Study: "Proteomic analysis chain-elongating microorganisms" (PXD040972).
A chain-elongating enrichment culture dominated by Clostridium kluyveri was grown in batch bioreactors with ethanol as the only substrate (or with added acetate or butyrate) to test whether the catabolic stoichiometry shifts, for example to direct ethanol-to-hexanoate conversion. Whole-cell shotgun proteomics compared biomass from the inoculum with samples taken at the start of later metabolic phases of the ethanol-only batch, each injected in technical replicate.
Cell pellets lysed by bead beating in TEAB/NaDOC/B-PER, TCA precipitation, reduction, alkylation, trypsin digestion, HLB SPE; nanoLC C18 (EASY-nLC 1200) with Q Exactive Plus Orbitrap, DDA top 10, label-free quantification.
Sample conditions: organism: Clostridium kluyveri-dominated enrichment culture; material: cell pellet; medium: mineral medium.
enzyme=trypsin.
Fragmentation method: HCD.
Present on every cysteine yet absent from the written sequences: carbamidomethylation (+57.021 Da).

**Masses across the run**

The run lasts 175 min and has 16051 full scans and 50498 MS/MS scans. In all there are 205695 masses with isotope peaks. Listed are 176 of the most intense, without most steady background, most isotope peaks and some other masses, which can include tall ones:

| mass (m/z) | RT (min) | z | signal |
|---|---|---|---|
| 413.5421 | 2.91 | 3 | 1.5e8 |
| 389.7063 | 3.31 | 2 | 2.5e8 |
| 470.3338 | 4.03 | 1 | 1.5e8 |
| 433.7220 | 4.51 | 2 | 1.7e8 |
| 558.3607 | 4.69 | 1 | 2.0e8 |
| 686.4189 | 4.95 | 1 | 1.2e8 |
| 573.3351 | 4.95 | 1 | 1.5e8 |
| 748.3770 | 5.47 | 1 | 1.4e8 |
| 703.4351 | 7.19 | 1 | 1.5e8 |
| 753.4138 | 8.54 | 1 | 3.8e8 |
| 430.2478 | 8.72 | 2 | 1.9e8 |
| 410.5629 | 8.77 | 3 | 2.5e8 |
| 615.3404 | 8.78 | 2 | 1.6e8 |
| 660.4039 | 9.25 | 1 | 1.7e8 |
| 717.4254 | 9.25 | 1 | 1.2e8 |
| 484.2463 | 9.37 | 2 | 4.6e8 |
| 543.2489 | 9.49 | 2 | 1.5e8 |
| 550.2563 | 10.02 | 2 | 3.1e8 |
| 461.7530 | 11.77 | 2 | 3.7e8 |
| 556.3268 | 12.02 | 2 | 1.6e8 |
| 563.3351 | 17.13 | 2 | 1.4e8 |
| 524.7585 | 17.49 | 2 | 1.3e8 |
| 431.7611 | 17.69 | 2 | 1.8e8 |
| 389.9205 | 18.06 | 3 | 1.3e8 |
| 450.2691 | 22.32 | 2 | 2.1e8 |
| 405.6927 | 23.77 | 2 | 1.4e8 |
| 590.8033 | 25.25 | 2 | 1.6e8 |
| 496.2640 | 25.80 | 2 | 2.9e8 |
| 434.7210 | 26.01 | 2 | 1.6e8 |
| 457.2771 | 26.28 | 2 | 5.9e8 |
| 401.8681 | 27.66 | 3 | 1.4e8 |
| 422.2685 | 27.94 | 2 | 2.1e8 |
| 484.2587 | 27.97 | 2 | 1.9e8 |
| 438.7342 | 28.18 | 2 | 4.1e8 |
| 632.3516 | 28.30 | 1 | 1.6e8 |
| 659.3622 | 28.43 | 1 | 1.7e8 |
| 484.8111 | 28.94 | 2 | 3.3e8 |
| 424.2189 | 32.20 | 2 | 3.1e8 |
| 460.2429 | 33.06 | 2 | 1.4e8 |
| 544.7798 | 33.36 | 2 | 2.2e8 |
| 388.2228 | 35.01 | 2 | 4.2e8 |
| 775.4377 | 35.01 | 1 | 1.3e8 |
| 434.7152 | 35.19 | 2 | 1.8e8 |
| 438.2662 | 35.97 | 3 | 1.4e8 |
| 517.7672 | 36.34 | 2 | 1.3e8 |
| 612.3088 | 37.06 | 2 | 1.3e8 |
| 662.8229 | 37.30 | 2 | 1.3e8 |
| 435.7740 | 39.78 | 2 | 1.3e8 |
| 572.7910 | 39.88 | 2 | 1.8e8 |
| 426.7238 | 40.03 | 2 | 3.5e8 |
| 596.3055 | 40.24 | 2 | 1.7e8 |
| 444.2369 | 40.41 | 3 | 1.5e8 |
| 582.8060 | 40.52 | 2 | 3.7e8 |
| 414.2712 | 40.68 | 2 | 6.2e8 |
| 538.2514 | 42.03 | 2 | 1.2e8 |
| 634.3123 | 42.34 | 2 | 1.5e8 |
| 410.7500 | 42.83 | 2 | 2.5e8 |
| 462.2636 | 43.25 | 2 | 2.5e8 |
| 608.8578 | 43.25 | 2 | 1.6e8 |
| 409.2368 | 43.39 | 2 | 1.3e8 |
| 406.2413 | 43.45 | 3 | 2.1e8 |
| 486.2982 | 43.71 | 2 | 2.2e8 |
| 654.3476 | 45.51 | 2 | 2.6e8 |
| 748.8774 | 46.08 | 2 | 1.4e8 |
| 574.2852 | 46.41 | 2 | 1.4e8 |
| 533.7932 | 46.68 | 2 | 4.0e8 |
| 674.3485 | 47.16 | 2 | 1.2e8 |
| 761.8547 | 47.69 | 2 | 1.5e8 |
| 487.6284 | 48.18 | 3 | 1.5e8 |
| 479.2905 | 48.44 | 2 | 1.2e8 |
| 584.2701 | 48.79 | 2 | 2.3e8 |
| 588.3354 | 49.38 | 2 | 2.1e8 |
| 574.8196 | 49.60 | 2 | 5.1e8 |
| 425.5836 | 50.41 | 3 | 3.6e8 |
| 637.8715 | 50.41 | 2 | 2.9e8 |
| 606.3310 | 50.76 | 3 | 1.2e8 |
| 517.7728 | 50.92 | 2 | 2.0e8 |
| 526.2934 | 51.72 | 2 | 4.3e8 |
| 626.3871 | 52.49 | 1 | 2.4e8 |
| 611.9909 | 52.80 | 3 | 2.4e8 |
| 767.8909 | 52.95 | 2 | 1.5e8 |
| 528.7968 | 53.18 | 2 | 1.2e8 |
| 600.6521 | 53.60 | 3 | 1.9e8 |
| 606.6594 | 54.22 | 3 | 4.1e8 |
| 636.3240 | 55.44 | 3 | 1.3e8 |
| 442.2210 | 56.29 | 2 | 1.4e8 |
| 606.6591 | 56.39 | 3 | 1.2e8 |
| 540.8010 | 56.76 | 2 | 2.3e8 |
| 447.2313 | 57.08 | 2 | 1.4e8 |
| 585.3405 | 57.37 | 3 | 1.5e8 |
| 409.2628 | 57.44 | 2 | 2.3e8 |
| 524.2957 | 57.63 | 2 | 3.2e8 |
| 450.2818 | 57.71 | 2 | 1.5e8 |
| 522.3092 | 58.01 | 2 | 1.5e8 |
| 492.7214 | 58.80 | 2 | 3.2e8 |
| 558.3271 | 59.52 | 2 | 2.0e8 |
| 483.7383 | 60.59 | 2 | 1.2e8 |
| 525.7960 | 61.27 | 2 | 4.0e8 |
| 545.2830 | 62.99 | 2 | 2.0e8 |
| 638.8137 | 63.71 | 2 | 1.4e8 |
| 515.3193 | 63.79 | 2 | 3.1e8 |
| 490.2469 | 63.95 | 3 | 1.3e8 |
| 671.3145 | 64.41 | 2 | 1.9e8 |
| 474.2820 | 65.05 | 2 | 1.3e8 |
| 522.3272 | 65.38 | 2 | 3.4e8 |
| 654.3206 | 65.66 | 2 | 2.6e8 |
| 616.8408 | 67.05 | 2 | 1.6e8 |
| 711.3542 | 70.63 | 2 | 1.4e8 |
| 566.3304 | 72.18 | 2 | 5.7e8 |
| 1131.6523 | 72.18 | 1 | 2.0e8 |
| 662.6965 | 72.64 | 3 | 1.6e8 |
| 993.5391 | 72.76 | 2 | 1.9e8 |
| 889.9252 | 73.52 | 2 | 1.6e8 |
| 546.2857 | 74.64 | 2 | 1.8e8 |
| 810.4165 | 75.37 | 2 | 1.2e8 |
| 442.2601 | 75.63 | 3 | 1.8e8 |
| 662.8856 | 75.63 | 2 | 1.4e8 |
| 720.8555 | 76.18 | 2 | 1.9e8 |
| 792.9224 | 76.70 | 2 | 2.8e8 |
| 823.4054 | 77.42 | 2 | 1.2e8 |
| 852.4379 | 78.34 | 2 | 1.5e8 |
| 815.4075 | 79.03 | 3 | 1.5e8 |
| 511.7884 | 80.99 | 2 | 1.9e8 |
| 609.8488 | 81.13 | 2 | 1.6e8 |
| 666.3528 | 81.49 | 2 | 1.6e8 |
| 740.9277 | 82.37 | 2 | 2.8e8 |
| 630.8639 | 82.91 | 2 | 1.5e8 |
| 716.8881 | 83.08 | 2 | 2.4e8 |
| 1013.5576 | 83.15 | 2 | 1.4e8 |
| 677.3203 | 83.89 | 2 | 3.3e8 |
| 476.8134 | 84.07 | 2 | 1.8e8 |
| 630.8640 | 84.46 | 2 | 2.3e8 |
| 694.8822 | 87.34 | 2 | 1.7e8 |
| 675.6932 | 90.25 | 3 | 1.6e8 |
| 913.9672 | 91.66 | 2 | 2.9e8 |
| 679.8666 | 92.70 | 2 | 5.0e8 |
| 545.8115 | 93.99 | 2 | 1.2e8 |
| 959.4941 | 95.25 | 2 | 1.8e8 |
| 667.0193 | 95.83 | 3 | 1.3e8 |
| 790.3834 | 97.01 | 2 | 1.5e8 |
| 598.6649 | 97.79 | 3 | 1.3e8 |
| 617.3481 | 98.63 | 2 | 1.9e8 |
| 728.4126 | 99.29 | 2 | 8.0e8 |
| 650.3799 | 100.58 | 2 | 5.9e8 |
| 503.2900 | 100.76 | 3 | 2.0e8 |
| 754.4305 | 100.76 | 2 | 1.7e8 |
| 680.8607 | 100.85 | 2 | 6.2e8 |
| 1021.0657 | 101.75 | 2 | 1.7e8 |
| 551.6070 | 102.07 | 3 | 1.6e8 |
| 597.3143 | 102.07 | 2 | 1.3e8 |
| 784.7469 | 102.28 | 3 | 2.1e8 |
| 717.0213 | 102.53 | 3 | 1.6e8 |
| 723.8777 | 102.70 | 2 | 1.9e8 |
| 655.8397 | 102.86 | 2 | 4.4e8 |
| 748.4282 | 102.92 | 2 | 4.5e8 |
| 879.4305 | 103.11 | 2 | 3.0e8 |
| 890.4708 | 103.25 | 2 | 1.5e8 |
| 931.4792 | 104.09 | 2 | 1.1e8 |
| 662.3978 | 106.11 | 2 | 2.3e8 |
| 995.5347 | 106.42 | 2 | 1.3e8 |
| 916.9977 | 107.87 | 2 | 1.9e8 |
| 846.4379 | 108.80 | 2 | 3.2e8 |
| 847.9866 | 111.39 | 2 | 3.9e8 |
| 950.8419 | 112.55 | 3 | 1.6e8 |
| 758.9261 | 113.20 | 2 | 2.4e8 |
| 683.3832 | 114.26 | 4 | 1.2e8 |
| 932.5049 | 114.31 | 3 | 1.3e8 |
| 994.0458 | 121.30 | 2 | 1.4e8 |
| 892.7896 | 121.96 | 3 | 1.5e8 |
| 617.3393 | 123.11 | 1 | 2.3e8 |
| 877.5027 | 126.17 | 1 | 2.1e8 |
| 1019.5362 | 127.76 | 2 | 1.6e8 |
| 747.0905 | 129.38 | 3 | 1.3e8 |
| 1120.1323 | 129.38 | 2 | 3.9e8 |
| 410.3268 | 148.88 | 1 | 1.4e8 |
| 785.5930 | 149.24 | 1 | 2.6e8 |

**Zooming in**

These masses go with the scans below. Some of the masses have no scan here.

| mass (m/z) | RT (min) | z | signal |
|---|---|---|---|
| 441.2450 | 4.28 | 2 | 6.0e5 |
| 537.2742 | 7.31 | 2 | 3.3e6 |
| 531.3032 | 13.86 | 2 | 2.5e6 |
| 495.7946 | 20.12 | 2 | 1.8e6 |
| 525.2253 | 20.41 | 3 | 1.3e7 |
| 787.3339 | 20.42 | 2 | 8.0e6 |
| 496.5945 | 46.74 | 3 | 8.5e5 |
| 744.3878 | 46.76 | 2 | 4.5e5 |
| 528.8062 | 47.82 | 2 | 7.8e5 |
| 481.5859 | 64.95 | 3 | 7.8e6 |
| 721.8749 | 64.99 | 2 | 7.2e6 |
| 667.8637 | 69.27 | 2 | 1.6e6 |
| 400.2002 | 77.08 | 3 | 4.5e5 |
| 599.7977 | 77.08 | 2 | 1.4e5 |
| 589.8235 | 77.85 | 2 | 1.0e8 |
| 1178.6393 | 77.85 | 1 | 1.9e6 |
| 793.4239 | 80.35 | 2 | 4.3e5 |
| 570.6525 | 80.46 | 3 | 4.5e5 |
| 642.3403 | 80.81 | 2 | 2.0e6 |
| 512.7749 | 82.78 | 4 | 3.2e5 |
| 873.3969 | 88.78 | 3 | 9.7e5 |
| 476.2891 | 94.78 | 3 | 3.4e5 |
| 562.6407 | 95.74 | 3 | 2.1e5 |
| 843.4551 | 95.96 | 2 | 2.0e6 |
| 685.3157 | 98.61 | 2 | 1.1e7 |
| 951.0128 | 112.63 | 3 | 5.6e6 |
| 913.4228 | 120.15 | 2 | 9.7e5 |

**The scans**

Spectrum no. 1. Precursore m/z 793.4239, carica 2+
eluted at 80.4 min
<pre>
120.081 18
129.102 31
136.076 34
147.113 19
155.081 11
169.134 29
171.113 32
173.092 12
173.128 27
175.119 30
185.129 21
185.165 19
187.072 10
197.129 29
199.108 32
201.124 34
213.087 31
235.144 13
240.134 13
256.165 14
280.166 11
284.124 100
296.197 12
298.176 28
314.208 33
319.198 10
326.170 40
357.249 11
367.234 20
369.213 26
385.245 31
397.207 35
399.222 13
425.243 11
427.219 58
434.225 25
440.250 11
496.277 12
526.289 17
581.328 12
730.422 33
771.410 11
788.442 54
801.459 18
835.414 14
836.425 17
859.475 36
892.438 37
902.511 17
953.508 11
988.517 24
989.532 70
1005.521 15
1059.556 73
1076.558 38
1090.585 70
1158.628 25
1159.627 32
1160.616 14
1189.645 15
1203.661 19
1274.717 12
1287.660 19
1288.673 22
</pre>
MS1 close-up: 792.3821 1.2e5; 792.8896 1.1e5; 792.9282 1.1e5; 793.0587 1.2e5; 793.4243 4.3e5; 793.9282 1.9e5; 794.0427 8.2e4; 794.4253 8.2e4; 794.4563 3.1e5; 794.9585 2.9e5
Peaks accounted for: y1-H2O at 129.10; y1 at 147.11; b2 at 213.09; b3 at 284.12; y3 at 319.20; a4 at 369.21; b4 at 397.21; y4 at 434.23; b6 at 581.33; y9 at 835.41; y10 at 892.44; y11 at 1005.52; y12 at 1076.56; y13 at 1189.65
Best match: PDALIALGGGSSIDATK
Confidence in the match: almost certain, 99%

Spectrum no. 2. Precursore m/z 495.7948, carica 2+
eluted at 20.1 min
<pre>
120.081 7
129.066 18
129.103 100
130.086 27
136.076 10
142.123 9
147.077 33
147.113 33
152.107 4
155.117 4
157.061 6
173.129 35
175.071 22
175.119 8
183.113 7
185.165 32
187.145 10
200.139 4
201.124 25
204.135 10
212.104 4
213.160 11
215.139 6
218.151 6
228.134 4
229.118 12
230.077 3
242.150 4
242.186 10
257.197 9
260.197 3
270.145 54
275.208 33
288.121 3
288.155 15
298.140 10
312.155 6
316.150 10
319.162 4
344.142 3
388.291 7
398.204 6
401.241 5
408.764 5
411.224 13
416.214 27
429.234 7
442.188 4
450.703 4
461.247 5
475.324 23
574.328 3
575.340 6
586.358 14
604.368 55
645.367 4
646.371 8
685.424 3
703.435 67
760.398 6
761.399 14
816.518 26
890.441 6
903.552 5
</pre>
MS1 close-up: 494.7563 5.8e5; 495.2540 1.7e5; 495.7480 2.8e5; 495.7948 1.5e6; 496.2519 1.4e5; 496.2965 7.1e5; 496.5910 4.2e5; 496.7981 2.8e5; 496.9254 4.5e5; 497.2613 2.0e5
Peaks accounted for: y1-H2O at 129.10; y1-NH3 at 130.09; a2 at 147.08; y1 at 147.11; b2-H2O at 157.06; int(SL-CO) at 173.13; b2 at 175.07; int(SL-H2O) at 183.11; int(LV-CO) at 185.17; int(SL) at 201.12; int(LV) at 213.16; int(VE) at 229.12; int(IK) at 242.19; y2-H2O at 257.20; b3-H2O at 270.15; y2 at 275.21; b3 at 288.16; int(VES-H2O) at 298.14; int(VES) at 316.15; y3 at 388.29; y7++ at 408.76; int(SLVE) at 429.23; y4 at 475.32; y5-H2O at 586.36; y5 at 604.37; y6-H2O at 685.42; y6 at 703.44; y7 at 816.52; y8 at 903.55
Best match: SSLVESIKK
Confidence in the match: almost certain, 99%

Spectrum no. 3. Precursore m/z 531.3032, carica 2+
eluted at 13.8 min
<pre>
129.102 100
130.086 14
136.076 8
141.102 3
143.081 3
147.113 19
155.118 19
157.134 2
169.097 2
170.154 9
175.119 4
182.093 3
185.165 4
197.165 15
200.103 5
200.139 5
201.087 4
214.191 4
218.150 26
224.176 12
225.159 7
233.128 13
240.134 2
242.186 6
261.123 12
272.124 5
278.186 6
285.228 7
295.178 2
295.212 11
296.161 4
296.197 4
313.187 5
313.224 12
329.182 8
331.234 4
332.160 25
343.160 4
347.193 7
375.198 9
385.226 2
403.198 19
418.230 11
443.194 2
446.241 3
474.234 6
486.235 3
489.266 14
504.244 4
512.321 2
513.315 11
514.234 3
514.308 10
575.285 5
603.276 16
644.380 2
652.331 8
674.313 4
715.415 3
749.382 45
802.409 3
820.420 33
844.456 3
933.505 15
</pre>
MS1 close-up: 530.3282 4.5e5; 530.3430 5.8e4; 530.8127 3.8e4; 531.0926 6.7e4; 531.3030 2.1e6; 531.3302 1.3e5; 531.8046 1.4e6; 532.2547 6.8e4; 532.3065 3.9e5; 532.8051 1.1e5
Peaks accounted for: y1-H2O at 129.10; y1-NH3 at 130.09; imm Y at 136.08; int(AP-CO) at 141.10; int(AA) at 143.08; y1 at 147.11; int(AP) at 169.10; y2-H2O at 200.14; int(AE) at 201.09; a2 at 214.19; y2 at 218.15; b2-H2O at 224.18; b2-NH3 at 225.16; int(PY-CO) at 233.13; b2 at 242.19; int(PY) at 261.12; int(AAE) at 272.12; a3 at 285.23; b3-H2O at 295.21; b3-NH3 at 296.20; b3 at 313.22; y3-H2O at 329.18; int(APY) at 332.16; int(AAEA) at 343.16; y3 at 347.19; y7++ at 375.20; int(APYA) at 403.20; y4 at 418.23; y5 at 489.27; int(PYAAEA) at 603.28; b6 at 644.38; y6 at 652.33; b7 at 715.42; y7 at 749.38; y8-H2O at 802.41; y8 at 820.42; b8 at 844.46; y9 at 933.51
Best match: KLAPYAAEAK
Confidence in the match: almost certain, 99%

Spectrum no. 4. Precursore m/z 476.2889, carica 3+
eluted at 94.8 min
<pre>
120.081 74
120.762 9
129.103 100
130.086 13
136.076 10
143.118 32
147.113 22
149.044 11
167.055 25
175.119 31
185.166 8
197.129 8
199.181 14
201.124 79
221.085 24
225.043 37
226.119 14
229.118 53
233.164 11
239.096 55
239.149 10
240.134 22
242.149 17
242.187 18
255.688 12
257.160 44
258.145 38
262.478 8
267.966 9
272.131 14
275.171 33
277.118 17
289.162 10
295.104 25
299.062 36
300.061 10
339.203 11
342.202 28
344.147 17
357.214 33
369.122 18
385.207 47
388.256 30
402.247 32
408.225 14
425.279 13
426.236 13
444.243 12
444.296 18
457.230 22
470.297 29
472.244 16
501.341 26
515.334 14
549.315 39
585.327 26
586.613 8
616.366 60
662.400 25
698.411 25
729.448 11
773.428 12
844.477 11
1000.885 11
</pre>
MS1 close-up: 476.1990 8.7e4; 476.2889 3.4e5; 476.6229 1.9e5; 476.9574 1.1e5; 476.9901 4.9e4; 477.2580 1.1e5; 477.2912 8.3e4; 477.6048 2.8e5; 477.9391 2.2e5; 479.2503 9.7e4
Peaks accounted for: y1-H2O at 129.10; y1-NH3 at 130.09; y1 at 147.11; b2 at 242.19; y2-H2O at 257.16; y2-NH3 at 258.15; y2 at 275.17; b3-H2O at 339.20; int(DII) at 342.20; int(DID) at 344.15; b3 at 357.21; y3 at 388.26; int(DIID) at 457.23; b4 at 470.30; y4 at 501.34; y5 at 616.37; b6 at 698.41; y6 at 729.45; y7 at 844.48
Best match: IKDIIDIDLLQK
Confidence in the match: almost certain, 99%

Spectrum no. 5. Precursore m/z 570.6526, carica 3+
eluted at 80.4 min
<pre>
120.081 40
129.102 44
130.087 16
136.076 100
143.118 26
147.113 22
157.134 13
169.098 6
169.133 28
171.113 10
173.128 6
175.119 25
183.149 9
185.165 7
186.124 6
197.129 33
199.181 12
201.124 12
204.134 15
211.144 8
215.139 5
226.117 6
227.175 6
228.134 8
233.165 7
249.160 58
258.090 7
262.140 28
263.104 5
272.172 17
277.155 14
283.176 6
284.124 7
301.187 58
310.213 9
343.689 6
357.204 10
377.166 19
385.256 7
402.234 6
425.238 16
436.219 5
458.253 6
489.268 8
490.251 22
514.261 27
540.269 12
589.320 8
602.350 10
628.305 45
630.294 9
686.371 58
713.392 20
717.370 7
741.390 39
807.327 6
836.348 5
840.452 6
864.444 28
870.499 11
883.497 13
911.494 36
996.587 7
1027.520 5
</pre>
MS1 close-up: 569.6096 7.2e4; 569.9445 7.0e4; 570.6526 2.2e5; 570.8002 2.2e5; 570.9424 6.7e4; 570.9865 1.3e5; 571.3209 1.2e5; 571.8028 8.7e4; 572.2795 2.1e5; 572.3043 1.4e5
Peaks accounted for: y1-H2O at 129.10; y1-NH3 at 130.09; y1 at 147.11; y2 at 262.14; int(IPV) at 310.21; y6++ at 343.69; y3 at 377.17; int(PVID) at 425.24; y4 at 490.25; b4 at 514.26; int(PVIDD) at 540.27; y5 at 589.32; b5 at 628.31; y6 at 686.37; a6 at 713.39; b6 at 741.39; b7 at 840.45; y8 at 870.50; a8 at 883.50; b8 at 911.49
Best match: IREN[Deamidated]NIVAIPVIDDK
Confidence in the match: highly likely, 90%
Other contenders: IRENN[Deamidated]IVAIPVIDDK [less likely, 5%]
Localization is not certain.

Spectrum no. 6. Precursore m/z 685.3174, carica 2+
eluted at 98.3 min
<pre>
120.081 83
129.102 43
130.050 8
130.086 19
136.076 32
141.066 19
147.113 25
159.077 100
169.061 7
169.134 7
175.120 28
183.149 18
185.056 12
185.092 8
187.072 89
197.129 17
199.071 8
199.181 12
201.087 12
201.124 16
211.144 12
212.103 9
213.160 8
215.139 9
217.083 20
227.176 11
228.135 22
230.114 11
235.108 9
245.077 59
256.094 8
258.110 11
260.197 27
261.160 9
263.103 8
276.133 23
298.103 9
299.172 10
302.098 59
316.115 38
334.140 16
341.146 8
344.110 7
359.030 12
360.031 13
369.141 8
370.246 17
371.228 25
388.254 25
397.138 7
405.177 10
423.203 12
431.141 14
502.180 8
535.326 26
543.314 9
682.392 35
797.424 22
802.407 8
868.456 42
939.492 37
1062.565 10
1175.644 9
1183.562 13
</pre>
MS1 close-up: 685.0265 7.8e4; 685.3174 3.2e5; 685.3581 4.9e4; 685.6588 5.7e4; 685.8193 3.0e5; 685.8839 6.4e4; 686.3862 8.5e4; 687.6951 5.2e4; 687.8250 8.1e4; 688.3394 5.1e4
Peaks accounted for: imm F at 120.08; y1-H2O at 129.10; y1-NH3 at 130.09; y1 at 147.11; a2 at 159.08; b2-H2O at 169.06; b2 at 187.07; int(EA) at 201.09; int(DE-CO) at 217.08; int(DF-CO) at 235.11; int(DE) at 245.08; int(AAD) at 258.11; y2 at 260.20; int(DF) at 263.10; int(FQ) at 276.13; int(ADE-H2O) at 298.10; b3 at 302.10; int(ADE) at 316.12; int(ADF) at 334.14; y3-H2O at 370.25; y3-NH3 at 371.23; y3 at 388.25; int(AADF) at 405.18; int(FFQ) at 423.20; b4 at 431.14; b5 at 502.18; y4 at 535.33; y5 at 682.39; y6 at 797.42; y7 at 868.46; y8 at 939.49; y10 at 1183.56
Best match: DADEAADFFQLK
Confidence in the match: almost certain, 99%

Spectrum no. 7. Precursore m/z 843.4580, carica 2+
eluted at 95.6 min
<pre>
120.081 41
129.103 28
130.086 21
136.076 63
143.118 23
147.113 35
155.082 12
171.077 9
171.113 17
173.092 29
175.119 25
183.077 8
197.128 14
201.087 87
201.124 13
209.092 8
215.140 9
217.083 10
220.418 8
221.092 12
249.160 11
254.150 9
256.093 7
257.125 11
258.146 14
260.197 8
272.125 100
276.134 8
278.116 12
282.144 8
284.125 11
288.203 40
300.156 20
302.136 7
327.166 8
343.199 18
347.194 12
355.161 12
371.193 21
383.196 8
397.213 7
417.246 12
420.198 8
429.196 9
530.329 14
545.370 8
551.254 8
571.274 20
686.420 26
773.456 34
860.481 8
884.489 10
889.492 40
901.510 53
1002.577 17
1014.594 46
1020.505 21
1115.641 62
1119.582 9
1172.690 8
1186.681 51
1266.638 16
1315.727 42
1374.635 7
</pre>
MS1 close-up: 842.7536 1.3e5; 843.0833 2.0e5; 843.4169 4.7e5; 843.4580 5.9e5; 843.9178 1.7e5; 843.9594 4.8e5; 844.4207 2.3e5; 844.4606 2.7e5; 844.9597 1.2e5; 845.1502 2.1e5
Peaks accounted for: int(AV-CO) at 143.12; int(AV) at 171.11; a2 at 173.09; y1 at 175.12; b2-H2O at 183.08; int(TL-H2O) at 197.13; b2 at 201.09; int(TL) at 215.14; b3 at 272.13; int(EAV-H2O) at 282.14; int(EAT-H2O) at 284.13; y2 at 288.20; int(EAV) at 300.16; int(EAT) at 302.14; a4 at 343.20; b4 at 371.19; y3 at 417.25; int(EAVE) at 429.20; y4 at 530.33; b6 at 571.27; y6 at 686.42; y7 at 773.46; y8-NH3 at 884.49; y8 at 901.51; y9 at 1014.59; y10 at 1115.64; y11 at 1186.68; y12 at 1315.73
Best match: AEAVEATLQSGVLEIR
Confidence in the match: almost certain, 99%

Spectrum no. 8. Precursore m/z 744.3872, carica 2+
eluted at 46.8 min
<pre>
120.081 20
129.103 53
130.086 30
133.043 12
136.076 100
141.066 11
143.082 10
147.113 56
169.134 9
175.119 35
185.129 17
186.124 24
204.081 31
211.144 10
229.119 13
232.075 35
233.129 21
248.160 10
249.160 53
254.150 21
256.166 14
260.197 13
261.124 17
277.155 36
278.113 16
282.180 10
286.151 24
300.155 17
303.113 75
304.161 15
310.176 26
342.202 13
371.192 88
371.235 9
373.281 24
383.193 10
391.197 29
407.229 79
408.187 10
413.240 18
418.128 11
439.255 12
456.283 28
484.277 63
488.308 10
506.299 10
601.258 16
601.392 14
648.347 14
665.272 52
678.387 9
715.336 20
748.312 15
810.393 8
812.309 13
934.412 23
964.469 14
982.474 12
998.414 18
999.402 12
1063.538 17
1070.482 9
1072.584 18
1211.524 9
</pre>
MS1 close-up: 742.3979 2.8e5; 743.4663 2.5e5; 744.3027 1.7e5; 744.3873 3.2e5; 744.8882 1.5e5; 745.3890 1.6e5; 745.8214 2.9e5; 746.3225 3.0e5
Peaks accounted for: y1-H2O at 129.10; y1-NH3 at 130.09; a1 at 133.04; imm Y at 136.08; y1 at 147.11; a2 at 204.08; b2 at 232.08; int(AAL) at 256.17; b3 at 303.11; y2 at 310.18; y3 at 407.23; y4 at 506.30; y6 at 678.39; b8 at 810.39; b10-H2O at 964.47; b10 at 982.47; b11-H2O at 1063.54; y10 at 1072.58
Best match: CAALGSHIATVPYK
Confidence in the match: almost certain, 99%

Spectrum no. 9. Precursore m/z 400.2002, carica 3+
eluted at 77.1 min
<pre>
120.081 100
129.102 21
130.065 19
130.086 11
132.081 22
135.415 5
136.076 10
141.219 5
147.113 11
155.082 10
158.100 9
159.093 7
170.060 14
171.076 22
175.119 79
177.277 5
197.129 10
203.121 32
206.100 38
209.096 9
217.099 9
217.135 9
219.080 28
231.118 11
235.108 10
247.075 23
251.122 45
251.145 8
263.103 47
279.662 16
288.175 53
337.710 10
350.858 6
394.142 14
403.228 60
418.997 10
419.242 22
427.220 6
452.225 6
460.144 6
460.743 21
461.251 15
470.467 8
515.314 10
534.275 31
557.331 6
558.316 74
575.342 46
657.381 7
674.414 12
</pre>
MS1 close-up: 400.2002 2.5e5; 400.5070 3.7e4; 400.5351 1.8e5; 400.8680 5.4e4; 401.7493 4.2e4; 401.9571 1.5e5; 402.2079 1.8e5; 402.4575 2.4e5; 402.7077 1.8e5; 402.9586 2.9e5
Peaks accounted for: imm F at 120.08; y1 at 175.12; int(VP) at 197.13; int(MV-CO) at 203.12; int(DM-CO) at 219.08; int(MV) at 231.12; int(FD-CO) at 235.11; int(DM) at 247.08; a2 at 251.12; int(FD) at 263.10; y4-NH3++ at 279.66; y4++ at 288.18; y5++ at 337.71; b3 at 394.14; y6++ at 403.23; y7-NH3++ at 452.23; y7++ at 460.74; y8++ at 534.28; y4-H2O at 557.33; y4-NH3 at 558.32; y4 at 575.34; y5-NH3 at 657.38; y5 at 674.41
Best match: MFDMVPFRR
Confidence in the match: almost certain, 99%

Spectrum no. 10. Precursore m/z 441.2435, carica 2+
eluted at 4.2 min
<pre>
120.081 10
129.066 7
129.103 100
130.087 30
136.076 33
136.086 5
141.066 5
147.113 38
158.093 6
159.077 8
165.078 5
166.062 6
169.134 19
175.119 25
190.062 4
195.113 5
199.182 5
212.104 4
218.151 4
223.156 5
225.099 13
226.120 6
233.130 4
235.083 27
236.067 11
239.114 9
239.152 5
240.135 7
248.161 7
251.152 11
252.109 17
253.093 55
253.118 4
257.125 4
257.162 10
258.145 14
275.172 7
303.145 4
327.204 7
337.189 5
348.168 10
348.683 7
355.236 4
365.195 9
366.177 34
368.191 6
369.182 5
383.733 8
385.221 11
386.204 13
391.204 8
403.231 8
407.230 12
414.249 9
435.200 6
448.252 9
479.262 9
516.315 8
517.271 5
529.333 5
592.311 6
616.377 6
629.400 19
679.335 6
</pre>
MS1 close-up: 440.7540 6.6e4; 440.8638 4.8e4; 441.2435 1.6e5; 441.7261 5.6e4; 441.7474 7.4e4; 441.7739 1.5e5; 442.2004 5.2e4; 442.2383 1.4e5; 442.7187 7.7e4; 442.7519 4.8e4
Peaks accounted for: y1-H2O at 129.10; y1-NH3 at 130.09; y1 at 147.11; int(HL-CO) at 223.16; a2 at 225.10; b2-H2O at 235.08; b2-NH3 at 236.07; b4++ at 240.14; int(HL) at 251.15; b2 at 253.09; int(QQ) at 257.13; y2-H2O at 257.16; y2-NH3 at 258.15; y2 at 275.17; b3-H2O at 348.17; int(LIQ) at 355.24; b3 at 366.18; b6++ at 368.19; y6++ at 383.73; y3-H2O at 385.22; y3-NH3 at 386.20; y3 at 403.23; b4 at 479.26; y4 at 516.32; y5 at 629.40
Best match: N[Deamidated]HLIQQK
Confidence in the match: almost certain, 99%

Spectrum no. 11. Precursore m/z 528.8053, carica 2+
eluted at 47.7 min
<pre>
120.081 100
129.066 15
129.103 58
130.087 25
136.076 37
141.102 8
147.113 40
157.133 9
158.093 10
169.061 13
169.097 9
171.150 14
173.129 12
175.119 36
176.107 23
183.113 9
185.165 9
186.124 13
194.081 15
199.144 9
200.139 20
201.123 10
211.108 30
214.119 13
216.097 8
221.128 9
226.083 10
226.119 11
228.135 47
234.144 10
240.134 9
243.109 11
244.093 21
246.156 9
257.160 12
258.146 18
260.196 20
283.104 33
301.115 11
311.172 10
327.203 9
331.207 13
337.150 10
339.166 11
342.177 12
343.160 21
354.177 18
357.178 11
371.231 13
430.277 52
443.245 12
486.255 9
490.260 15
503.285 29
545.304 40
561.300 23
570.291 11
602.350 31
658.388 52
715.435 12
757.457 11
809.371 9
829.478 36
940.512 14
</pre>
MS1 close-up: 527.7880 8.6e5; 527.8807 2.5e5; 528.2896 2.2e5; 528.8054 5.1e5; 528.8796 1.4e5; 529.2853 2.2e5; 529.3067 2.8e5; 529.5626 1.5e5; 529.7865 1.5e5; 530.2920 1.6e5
Peaks accounted for: y1-H2O at 129.10; y1-NH3 at 130.09; y1 at 147.11; a2 at 200.14; b2-NH3 at 211.11; b2 at 228.14; y2 at 260.20; int(NIV) at 327.20; int(NEL-H2O) at 339.17; b3 at 342.18; int(VNE) at 343.16; int(NEL) at 357.18; y3-H2O at 371.23; y4-NH3 at 486.26; y4 at 503.29; y5 at 602.35; y6 at 715.44; y7 at 829.48; y8-NH3 at 940.51
Best match: VQNIVNELK
Confidence in the match: almost certain, 99%

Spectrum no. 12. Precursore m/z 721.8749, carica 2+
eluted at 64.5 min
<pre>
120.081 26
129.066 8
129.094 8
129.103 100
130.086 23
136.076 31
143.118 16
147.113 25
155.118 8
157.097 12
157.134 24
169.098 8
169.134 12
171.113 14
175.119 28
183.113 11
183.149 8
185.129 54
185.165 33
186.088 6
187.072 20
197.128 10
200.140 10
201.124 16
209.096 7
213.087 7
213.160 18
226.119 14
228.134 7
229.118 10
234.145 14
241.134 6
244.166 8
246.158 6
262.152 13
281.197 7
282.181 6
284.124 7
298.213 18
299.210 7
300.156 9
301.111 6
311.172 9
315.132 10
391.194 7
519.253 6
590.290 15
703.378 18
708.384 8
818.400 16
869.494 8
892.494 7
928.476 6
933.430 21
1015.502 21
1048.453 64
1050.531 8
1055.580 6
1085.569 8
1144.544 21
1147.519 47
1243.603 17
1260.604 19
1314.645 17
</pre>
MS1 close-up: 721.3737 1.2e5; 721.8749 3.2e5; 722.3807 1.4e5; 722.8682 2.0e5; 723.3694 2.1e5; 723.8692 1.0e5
Peaks accounted for: imm Y at 136.08; y1 at 175.12; b2-NH3 at 183.11; b2 at 200.14; b3-H2O at 281.20; b3-NH3 at 282.18; b3 at 299.21; y5 at 708.38; y7 at 928.48; y8 at 1015.50; y9 at 1144.54; y10 at 1243.60; y11 at 1314.65
Best match: KAVESGYWALYR
Confidence in the match: almost certain, 99%

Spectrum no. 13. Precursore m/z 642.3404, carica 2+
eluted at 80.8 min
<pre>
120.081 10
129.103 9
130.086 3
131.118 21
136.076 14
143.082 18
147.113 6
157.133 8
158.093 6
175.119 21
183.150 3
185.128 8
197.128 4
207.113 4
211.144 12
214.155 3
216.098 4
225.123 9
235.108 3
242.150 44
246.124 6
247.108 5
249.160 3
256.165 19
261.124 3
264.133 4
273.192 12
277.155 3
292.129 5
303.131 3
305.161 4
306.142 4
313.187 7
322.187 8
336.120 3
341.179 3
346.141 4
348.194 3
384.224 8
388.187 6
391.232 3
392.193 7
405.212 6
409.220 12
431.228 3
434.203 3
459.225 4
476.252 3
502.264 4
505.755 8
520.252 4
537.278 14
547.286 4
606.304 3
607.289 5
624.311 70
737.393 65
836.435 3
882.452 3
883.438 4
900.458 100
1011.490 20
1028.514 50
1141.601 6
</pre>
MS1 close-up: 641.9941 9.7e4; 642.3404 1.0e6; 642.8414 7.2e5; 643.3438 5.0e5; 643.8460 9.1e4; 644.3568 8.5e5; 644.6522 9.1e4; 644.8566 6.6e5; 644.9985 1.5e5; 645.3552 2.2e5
Peaks accounted for: imm F at 120.08; imm Y at 136.08; b2 at 143.08; int(AL-CO) at 157.13; y1-NH3 at 158.09; y1 at 175.12; int(AL) at 185.13; int(SF-CO) at 207.11; int(LQ-CO) at 214.16; int(SQ) at 216.10; int(SF) at 235.11; int(LQ) at 242.15; int(YL-CO) at 249.16; b3 at 256.17; int(QY-CO) at 264.13; int(YL) at 277.16; int(QY) at 292.13; int(SQS) at 303.13; y2-NH3 at 305.16; int(ALQ) at 313.19; y2 at 322.19; b4 at 384.22; y3-NH3 at 392.19; int(LQY) at 405.21; y3 at 409.22; int(ALQY) at 476.25; y8-H2O++ at 505.76; y4-NH3 at 520.25; y4 at 537.28; b5 at 547.29; y5-H2O at 606.30; y5 at 624.31; y6 at 737.39; y7-H2O at 882.45; y7-NH3 at 883.44; y7 at 900.46; y8-NH3 at 1011.49; y8 at 1028.51; y9 at 1141.60
Best match: AALQYLSQSFR
Confidence in the match: almost certain, 99%

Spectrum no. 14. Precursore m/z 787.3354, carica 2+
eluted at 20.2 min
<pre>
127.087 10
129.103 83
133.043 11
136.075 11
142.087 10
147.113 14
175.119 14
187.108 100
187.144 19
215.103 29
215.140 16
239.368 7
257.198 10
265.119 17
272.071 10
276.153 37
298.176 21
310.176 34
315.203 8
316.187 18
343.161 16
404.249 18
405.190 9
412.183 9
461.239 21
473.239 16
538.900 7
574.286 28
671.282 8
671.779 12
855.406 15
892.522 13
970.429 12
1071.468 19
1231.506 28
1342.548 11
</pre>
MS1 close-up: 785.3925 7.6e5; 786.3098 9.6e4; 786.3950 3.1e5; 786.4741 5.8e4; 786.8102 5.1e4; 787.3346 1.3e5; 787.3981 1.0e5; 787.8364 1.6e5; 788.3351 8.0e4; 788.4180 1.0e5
Peaks accounted for: imm C(cam) at 133.04; a2 at 187.11; b2 at 215.10; int(KK) at 257.20; y2 at 276.15; b3 at 343.16; y3 at 404.25; y11-H2O++ at 671.28; y11-NH3++ at 671.78; y7 at 855.41; y8 at 970.43; y9 at 1071.47; y10 at 1231.51; y11-NH3 at 1342.55
Best match: DVQCTDCGSFKKE
Confidence in the match: almost certain, 99%

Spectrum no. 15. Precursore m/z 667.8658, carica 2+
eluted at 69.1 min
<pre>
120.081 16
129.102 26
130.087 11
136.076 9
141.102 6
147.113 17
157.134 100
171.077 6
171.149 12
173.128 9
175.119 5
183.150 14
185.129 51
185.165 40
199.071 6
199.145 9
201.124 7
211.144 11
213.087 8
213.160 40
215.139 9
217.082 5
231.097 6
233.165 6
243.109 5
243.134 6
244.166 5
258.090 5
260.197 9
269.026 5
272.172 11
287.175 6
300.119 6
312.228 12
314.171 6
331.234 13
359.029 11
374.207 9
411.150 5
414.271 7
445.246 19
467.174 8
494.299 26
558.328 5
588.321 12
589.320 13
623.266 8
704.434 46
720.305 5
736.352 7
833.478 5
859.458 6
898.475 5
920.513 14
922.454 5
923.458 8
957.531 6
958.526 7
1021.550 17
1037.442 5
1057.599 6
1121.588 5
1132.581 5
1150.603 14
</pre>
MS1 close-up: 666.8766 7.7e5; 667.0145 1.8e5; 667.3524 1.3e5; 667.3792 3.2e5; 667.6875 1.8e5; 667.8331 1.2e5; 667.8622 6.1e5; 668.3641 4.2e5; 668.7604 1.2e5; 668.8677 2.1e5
Peaks accounted for: y1-H2O at 129.10; y1-NH3 at 130.09; imm Y at 136.08; y1 at 147.11; a2 at 157.13; int(PI-CO) at 183.15; b2 at 185.13; int(SE-H2O) at 199.07; int(PI) at 211.14; int(ET-H2O) at 213.09; int(LE-CO) at 215.14; int(SE) at 217.08; int(ET) at 231.10; int(LE) at 243.13; y2 at 260.20; b3 at 314.17; y3 at 331.23; int(PIY) at 374.21; int(PIYA) at 445.25; y4 at 494.30; int(PIYAL) at 558.33; y6 at 704.43; y7 at 833.48; y8 at 920.51; y9 at 1021.55; y10-H2O at 1132.58; y10 at 1150.60
Best match: ALETSEPIYALK
Confidence in the match: almost certain, 99%

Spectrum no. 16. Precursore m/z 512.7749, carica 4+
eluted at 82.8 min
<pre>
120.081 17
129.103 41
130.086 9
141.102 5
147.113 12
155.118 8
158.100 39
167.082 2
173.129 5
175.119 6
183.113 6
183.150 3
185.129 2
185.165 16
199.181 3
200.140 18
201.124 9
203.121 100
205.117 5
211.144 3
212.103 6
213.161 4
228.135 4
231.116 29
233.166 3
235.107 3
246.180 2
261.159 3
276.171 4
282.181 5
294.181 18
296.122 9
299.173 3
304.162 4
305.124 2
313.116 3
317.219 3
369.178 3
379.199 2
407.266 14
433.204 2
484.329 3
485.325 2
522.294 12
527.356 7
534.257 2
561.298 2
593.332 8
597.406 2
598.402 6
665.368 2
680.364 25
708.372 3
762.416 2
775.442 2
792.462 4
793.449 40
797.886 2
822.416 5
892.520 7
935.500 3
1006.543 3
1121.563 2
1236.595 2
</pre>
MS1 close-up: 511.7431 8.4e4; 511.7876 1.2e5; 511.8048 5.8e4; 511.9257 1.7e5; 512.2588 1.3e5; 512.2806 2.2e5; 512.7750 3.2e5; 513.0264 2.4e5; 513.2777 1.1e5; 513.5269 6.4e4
Peaks accounted for: imm F at 120.08; y1 at 175.12; a2 at 185.17; b2 at 213.16; y2 at 304.16; y3 at 433.20; y4 at 561.30; y5 at 708.37; y13++ at 797.89; y6 at 822.42; y7 at 935.50; y8 at 1006.54; y9 at 1121.56; y10 at 1236.60
Best match: VIIKPNFDDALNFKEER
Confidence in the match: highly likely, 90%

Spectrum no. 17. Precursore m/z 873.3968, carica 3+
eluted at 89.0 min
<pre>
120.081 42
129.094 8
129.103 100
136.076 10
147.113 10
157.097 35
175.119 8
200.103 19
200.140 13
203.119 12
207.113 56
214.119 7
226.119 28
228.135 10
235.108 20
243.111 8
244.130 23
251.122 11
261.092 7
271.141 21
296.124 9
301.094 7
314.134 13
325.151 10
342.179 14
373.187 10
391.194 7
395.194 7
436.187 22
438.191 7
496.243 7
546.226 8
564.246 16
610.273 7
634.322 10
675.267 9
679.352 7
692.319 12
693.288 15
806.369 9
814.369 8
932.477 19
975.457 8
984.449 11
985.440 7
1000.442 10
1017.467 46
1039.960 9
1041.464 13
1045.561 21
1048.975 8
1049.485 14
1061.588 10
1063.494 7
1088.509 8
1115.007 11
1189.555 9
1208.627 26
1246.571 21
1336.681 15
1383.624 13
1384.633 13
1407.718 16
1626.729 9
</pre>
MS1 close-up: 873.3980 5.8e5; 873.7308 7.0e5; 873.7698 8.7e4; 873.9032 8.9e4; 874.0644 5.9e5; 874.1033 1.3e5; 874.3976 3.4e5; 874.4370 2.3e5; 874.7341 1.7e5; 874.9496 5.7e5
Peaks accounted for: imm F at 120.08; a2 at 129.10; y1 at 147.11; b2 at 157.10; int(QV-CO) at 200.14; int(SF-CO) at 207.11; b3-H2O at 226.12; int(QV) at 228.14; int(SF) at 235.11; int(NQ) at 243.11; b3 at 244.13; int(ME) at 261.09; int(NQV) at 342.18; b4-H2O at 373.19; b4 at 391.19; y3 at 436.19; int(GWHG) at 438.19; y4-H2O at 546.23; y4 at 564.25; y5-H2O at 675.27; y12++ at 692.32; y5 at 693.29; y6 at 806.37; y17-H2O++ at 975.46; y17++ at 984.45; y8-NH3 at 1000.44; y8 at 1017.47; y18-H2O++ at 1039.96; y18++ at 1048.98; b10 at 1049.49; y9 at 1088.51; y10 at 1189.56; y11 at 1246.57; y12 at 1383.62; y12 iso1 at 1384.63; y14 at 1626.73
Best match: GVSFMENQVGWHGTAPNIEQCEK
Confidence in the match: almost certain, 99%

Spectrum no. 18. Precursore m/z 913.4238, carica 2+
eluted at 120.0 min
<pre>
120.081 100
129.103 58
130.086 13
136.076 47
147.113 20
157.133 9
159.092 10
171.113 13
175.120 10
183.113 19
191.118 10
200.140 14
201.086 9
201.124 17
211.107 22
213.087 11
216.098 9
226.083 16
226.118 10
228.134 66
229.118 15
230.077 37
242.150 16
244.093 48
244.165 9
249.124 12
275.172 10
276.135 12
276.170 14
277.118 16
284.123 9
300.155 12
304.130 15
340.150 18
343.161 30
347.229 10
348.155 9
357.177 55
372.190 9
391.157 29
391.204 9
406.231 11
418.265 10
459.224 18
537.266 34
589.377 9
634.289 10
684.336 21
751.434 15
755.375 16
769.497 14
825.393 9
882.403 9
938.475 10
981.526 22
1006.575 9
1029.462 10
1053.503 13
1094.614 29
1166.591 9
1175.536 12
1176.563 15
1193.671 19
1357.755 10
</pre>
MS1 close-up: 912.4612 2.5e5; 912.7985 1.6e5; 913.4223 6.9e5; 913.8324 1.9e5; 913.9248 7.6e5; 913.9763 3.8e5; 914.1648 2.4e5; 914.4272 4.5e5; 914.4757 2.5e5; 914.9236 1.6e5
Peaks accounted for: imm F at 120.08; a2 at 200.14; b2-NH3 at 211.11; b2 at 228.13; y2-H2O at 276.14; y2-NH3 at 277.12; b3-NH3 at 340.15; int(FEA) at 348.16; b3 at 357.18; int(KDQ) at 372.19; y4 at 537.27; b5-NH3 at 634.29; y5 at 684.34; y6 at 755.38; y10 at 1175.54
Best match: INEFFGSFEAFKDQF
Confidence in the match: highly likely, 90%

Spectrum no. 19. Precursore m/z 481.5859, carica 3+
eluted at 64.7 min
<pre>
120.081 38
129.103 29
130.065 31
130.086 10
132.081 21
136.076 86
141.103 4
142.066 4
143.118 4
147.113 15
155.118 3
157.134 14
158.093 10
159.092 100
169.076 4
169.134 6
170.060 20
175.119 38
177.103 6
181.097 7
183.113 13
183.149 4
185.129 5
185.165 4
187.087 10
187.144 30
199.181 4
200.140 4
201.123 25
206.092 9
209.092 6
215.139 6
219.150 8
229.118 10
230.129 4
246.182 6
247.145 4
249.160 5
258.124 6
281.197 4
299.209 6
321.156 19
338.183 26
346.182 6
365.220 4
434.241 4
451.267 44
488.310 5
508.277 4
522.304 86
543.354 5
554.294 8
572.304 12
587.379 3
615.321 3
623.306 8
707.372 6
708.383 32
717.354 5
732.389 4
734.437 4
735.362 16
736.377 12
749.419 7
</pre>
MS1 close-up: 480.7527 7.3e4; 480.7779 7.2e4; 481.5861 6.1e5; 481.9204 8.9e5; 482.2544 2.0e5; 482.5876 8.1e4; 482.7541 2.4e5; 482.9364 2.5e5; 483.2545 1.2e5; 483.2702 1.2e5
The same neutral mass as scan 12, in a different charge state and at about the same time. Recurring here: that scan's b2, b3, y1 and y5.
Peaks accounted for: imm Y at 136.08; b3-H2O++ at 141.10; int(AL-CO) at 157.13; y1-NH3 at 158.09; imm W at 159.09; y1 at 175.12; b2-NH3 at 183.11; int(AL) at 185.13; b2 at 200.14; int(VE-CO) at 201.12; int(VE) at 229.12; int(WA-CO) at 230.13; int(WA) at 258.12; b3-H2O at 281.20; b3 at 299.21; y2-NH3 at 321.16; y2 at 338.18; y5-NH3++ at 346.18; y3-NH3 at 434.24; y3 at 451.27; y4 at 522.30; b6-H2O at 554.29; b6 at 572.30; a7 at 707.37; y5 at 708.38; b7-H2O at 717.35; b7 at 735.36
Best match: KAVESGYWALYR
Confidence in the match: almost certain, 99%

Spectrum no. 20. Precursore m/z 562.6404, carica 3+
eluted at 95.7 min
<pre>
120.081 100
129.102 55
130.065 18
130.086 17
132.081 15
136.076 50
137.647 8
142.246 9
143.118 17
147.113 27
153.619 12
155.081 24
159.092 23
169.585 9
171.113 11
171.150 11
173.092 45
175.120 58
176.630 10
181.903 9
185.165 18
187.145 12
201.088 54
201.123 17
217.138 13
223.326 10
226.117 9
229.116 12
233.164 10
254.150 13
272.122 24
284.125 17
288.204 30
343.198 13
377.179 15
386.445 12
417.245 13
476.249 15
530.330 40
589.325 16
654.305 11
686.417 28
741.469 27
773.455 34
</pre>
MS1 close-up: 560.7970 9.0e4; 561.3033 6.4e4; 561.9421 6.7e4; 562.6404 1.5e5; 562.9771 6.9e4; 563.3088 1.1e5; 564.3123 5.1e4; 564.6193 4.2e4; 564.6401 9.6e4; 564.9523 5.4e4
Same neutral mass as scan 7, at another charge and at about the same time. The peaks in common include that scan's b2, b3, y1, y2, y3, y4, y6 and y7.
Peaks accounted for: a2 at 173.09; y1 at 175.12; b2 at 201.09; b3 at 272.12; y2 at 288.20; int(TLQ) at 343.20; y3 at 417.25; y4 at 530.33; b7-H2O at 654.31; y6 at 686.42; y7 at 773.46
Best match: AEAVEATLQSGVLEIR
Confidence in the match: almost certain, 99%

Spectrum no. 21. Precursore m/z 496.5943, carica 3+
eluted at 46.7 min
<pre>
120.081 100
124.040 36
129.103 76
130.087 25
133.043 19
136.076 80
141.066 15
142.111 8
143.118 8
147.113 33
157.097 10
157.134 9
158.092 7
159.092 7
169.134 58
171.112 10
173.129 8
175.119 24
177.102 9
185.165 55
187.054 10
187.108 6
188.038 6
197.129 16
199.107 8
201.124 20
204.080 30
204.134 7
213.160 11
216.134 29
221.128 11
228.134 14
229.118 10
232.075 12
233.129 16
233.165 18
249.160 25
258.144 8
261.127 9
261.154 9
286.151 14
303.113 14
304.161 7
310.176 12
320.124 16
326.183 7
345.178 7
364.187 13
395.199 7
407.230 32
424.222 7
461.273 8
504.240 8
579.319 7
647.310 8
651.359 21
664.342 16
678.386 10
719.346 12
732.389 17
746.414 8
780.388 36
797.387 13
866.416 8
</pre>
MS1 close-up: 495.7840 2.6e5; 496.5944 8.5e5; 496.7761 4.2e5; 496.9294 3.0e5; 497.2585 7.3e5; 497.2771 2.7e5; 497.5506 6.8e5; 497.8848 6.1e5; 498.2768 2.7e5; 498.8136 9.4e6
Same neutral mass as scan 8, in a different charge state and at about the same time. Shared peaks include scan 8's b2, b3, y1, y2, y3 and y6.
Peaks accounted for: y1-H2O at 129.10; y1-NH3 at 130.09; a1 at 133.04; imm Y at 136.08; y1 at 147.11; a2 at 204.08; b2 at 232.08; int(LGS) at 258.14; b3 at 303.11; y2 at 310.18; y3 at 407.23; y6 at 678.39
Best match: CAALGSHIATVPYK
Confidence in the match: highly likely, 90%

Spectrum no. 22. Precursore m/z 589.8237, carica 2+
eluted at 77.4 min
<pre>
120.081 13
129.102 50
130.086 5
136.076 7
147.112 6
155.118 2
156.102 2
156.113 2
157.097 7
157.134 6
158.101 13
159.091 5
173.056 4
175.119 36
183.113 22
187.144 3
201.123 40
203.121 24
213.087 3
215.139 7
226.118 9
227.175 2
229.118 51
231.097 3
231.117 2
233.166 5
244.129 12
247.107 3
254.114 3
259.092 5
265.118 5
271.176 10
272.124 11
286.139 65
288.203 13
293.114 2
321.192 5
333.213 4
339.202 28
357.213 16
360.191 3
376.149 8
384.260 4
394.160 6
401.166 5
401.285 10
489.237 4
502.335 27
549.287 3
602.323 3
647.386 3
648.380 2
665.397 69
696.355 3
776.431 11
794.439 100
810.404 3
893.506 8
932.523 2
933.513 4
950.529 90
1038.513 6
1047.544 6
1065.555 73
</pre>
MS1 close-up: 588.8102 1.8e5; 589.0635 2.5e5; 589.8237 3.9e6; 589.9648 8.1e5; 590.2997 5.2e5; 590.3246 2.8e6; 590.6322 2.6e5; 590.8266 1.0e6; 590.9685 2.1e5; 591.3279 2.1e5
Peaks accounted for: int(GV-CO) at 129.10; imm Y at 136.08; int(GV) at 157.10; int(DG) at 173.06; y1 at 175.12; int(TI-CO) at 187.14; a2 at 201.12; int(TI) at 215.14; int(IL) at 227.18; b2 at 229.12; int(YT-H2O) at 247.11; int(YT) at 265.12; y2-NH3 at 271.18; int(DGV) at 272.12; b3 at 286.14; y2 at 288.20; int(EY) at 293.11; int(EYT-H2O) at 376.15; y3-NH3 at 384.26; int(EYT) at 394.16; int(DGVE) at 401.17; y3 at 401.29; y4 at 502.34; y5-H2O at 647.39; y5 at 665.40; y6-H2O at 776.43; y6 at 794.44; y7 at 893.51; y8-H2O at 932.52; y8 at 950.53; y9-H2O at 1047.54; y9 at 1065.56
Best match: IDGVEYTILR
Confidence in the match: almost certain, 99%

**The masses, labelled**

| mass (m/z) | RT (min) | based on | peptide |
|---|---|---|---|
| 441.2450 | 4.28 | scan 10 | N[Deamidated]HLIQQK |
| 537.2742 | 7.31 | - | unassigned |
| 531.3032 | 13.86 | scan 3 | KLAPYAAEAK |
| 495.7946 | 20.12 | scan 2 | SSLVESIKK |
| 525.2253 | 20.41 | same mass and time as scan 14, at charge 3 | DVQCTDCGSFKKE |
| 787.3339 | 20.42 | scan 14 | DVQCTDCGSFKKE |
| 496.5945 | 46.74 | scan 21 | CAALGSHIATVPYK |
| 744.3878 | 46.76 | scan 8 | CAALGSHIATVPYK |
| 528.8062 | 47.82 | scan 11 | VQNIVNELK |
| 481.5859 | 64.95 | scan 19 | KAVESGYWALYR |
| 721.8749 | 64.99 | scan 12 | KAVESGYWALYR |
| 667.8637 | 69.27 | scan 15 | ALETSEPIYALK |
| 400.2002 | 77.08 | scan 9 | MFDMVPFRR |
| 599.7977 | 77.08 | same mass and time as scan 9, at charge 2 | MFDMVPFRR |
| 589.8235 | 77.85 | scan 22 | IDGVEYTILR |
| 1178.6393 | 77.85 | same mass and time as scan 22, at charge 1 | IDGVEYTILR |
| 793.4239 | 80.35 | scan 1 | PDALIALGGGSSIDATK |
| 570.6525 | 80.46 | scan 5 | IREN[Deamidated]NIVAIPVIDDK (site uncertain) |
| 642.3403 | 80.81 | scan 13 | AALQYLSQSFR |
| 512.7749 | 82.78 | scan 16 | VIIKPNFDDALNFKEER |
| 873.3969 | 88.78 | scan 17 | GVSFMENQVGWHGTAPNIEQCEK |
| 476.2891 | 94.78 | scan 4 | IKDIIDIDLLQK |
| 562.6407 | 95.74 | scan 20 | AEAVEATLQSGVLEIR |
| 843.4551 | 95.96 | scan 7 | AEAVEATLQSGVLEIR |
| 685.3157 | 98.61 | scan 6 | DADEAADFFQLK |
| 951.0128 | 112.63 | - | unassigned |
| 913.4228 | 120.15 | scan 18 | INEFFGSFEAFKDQF |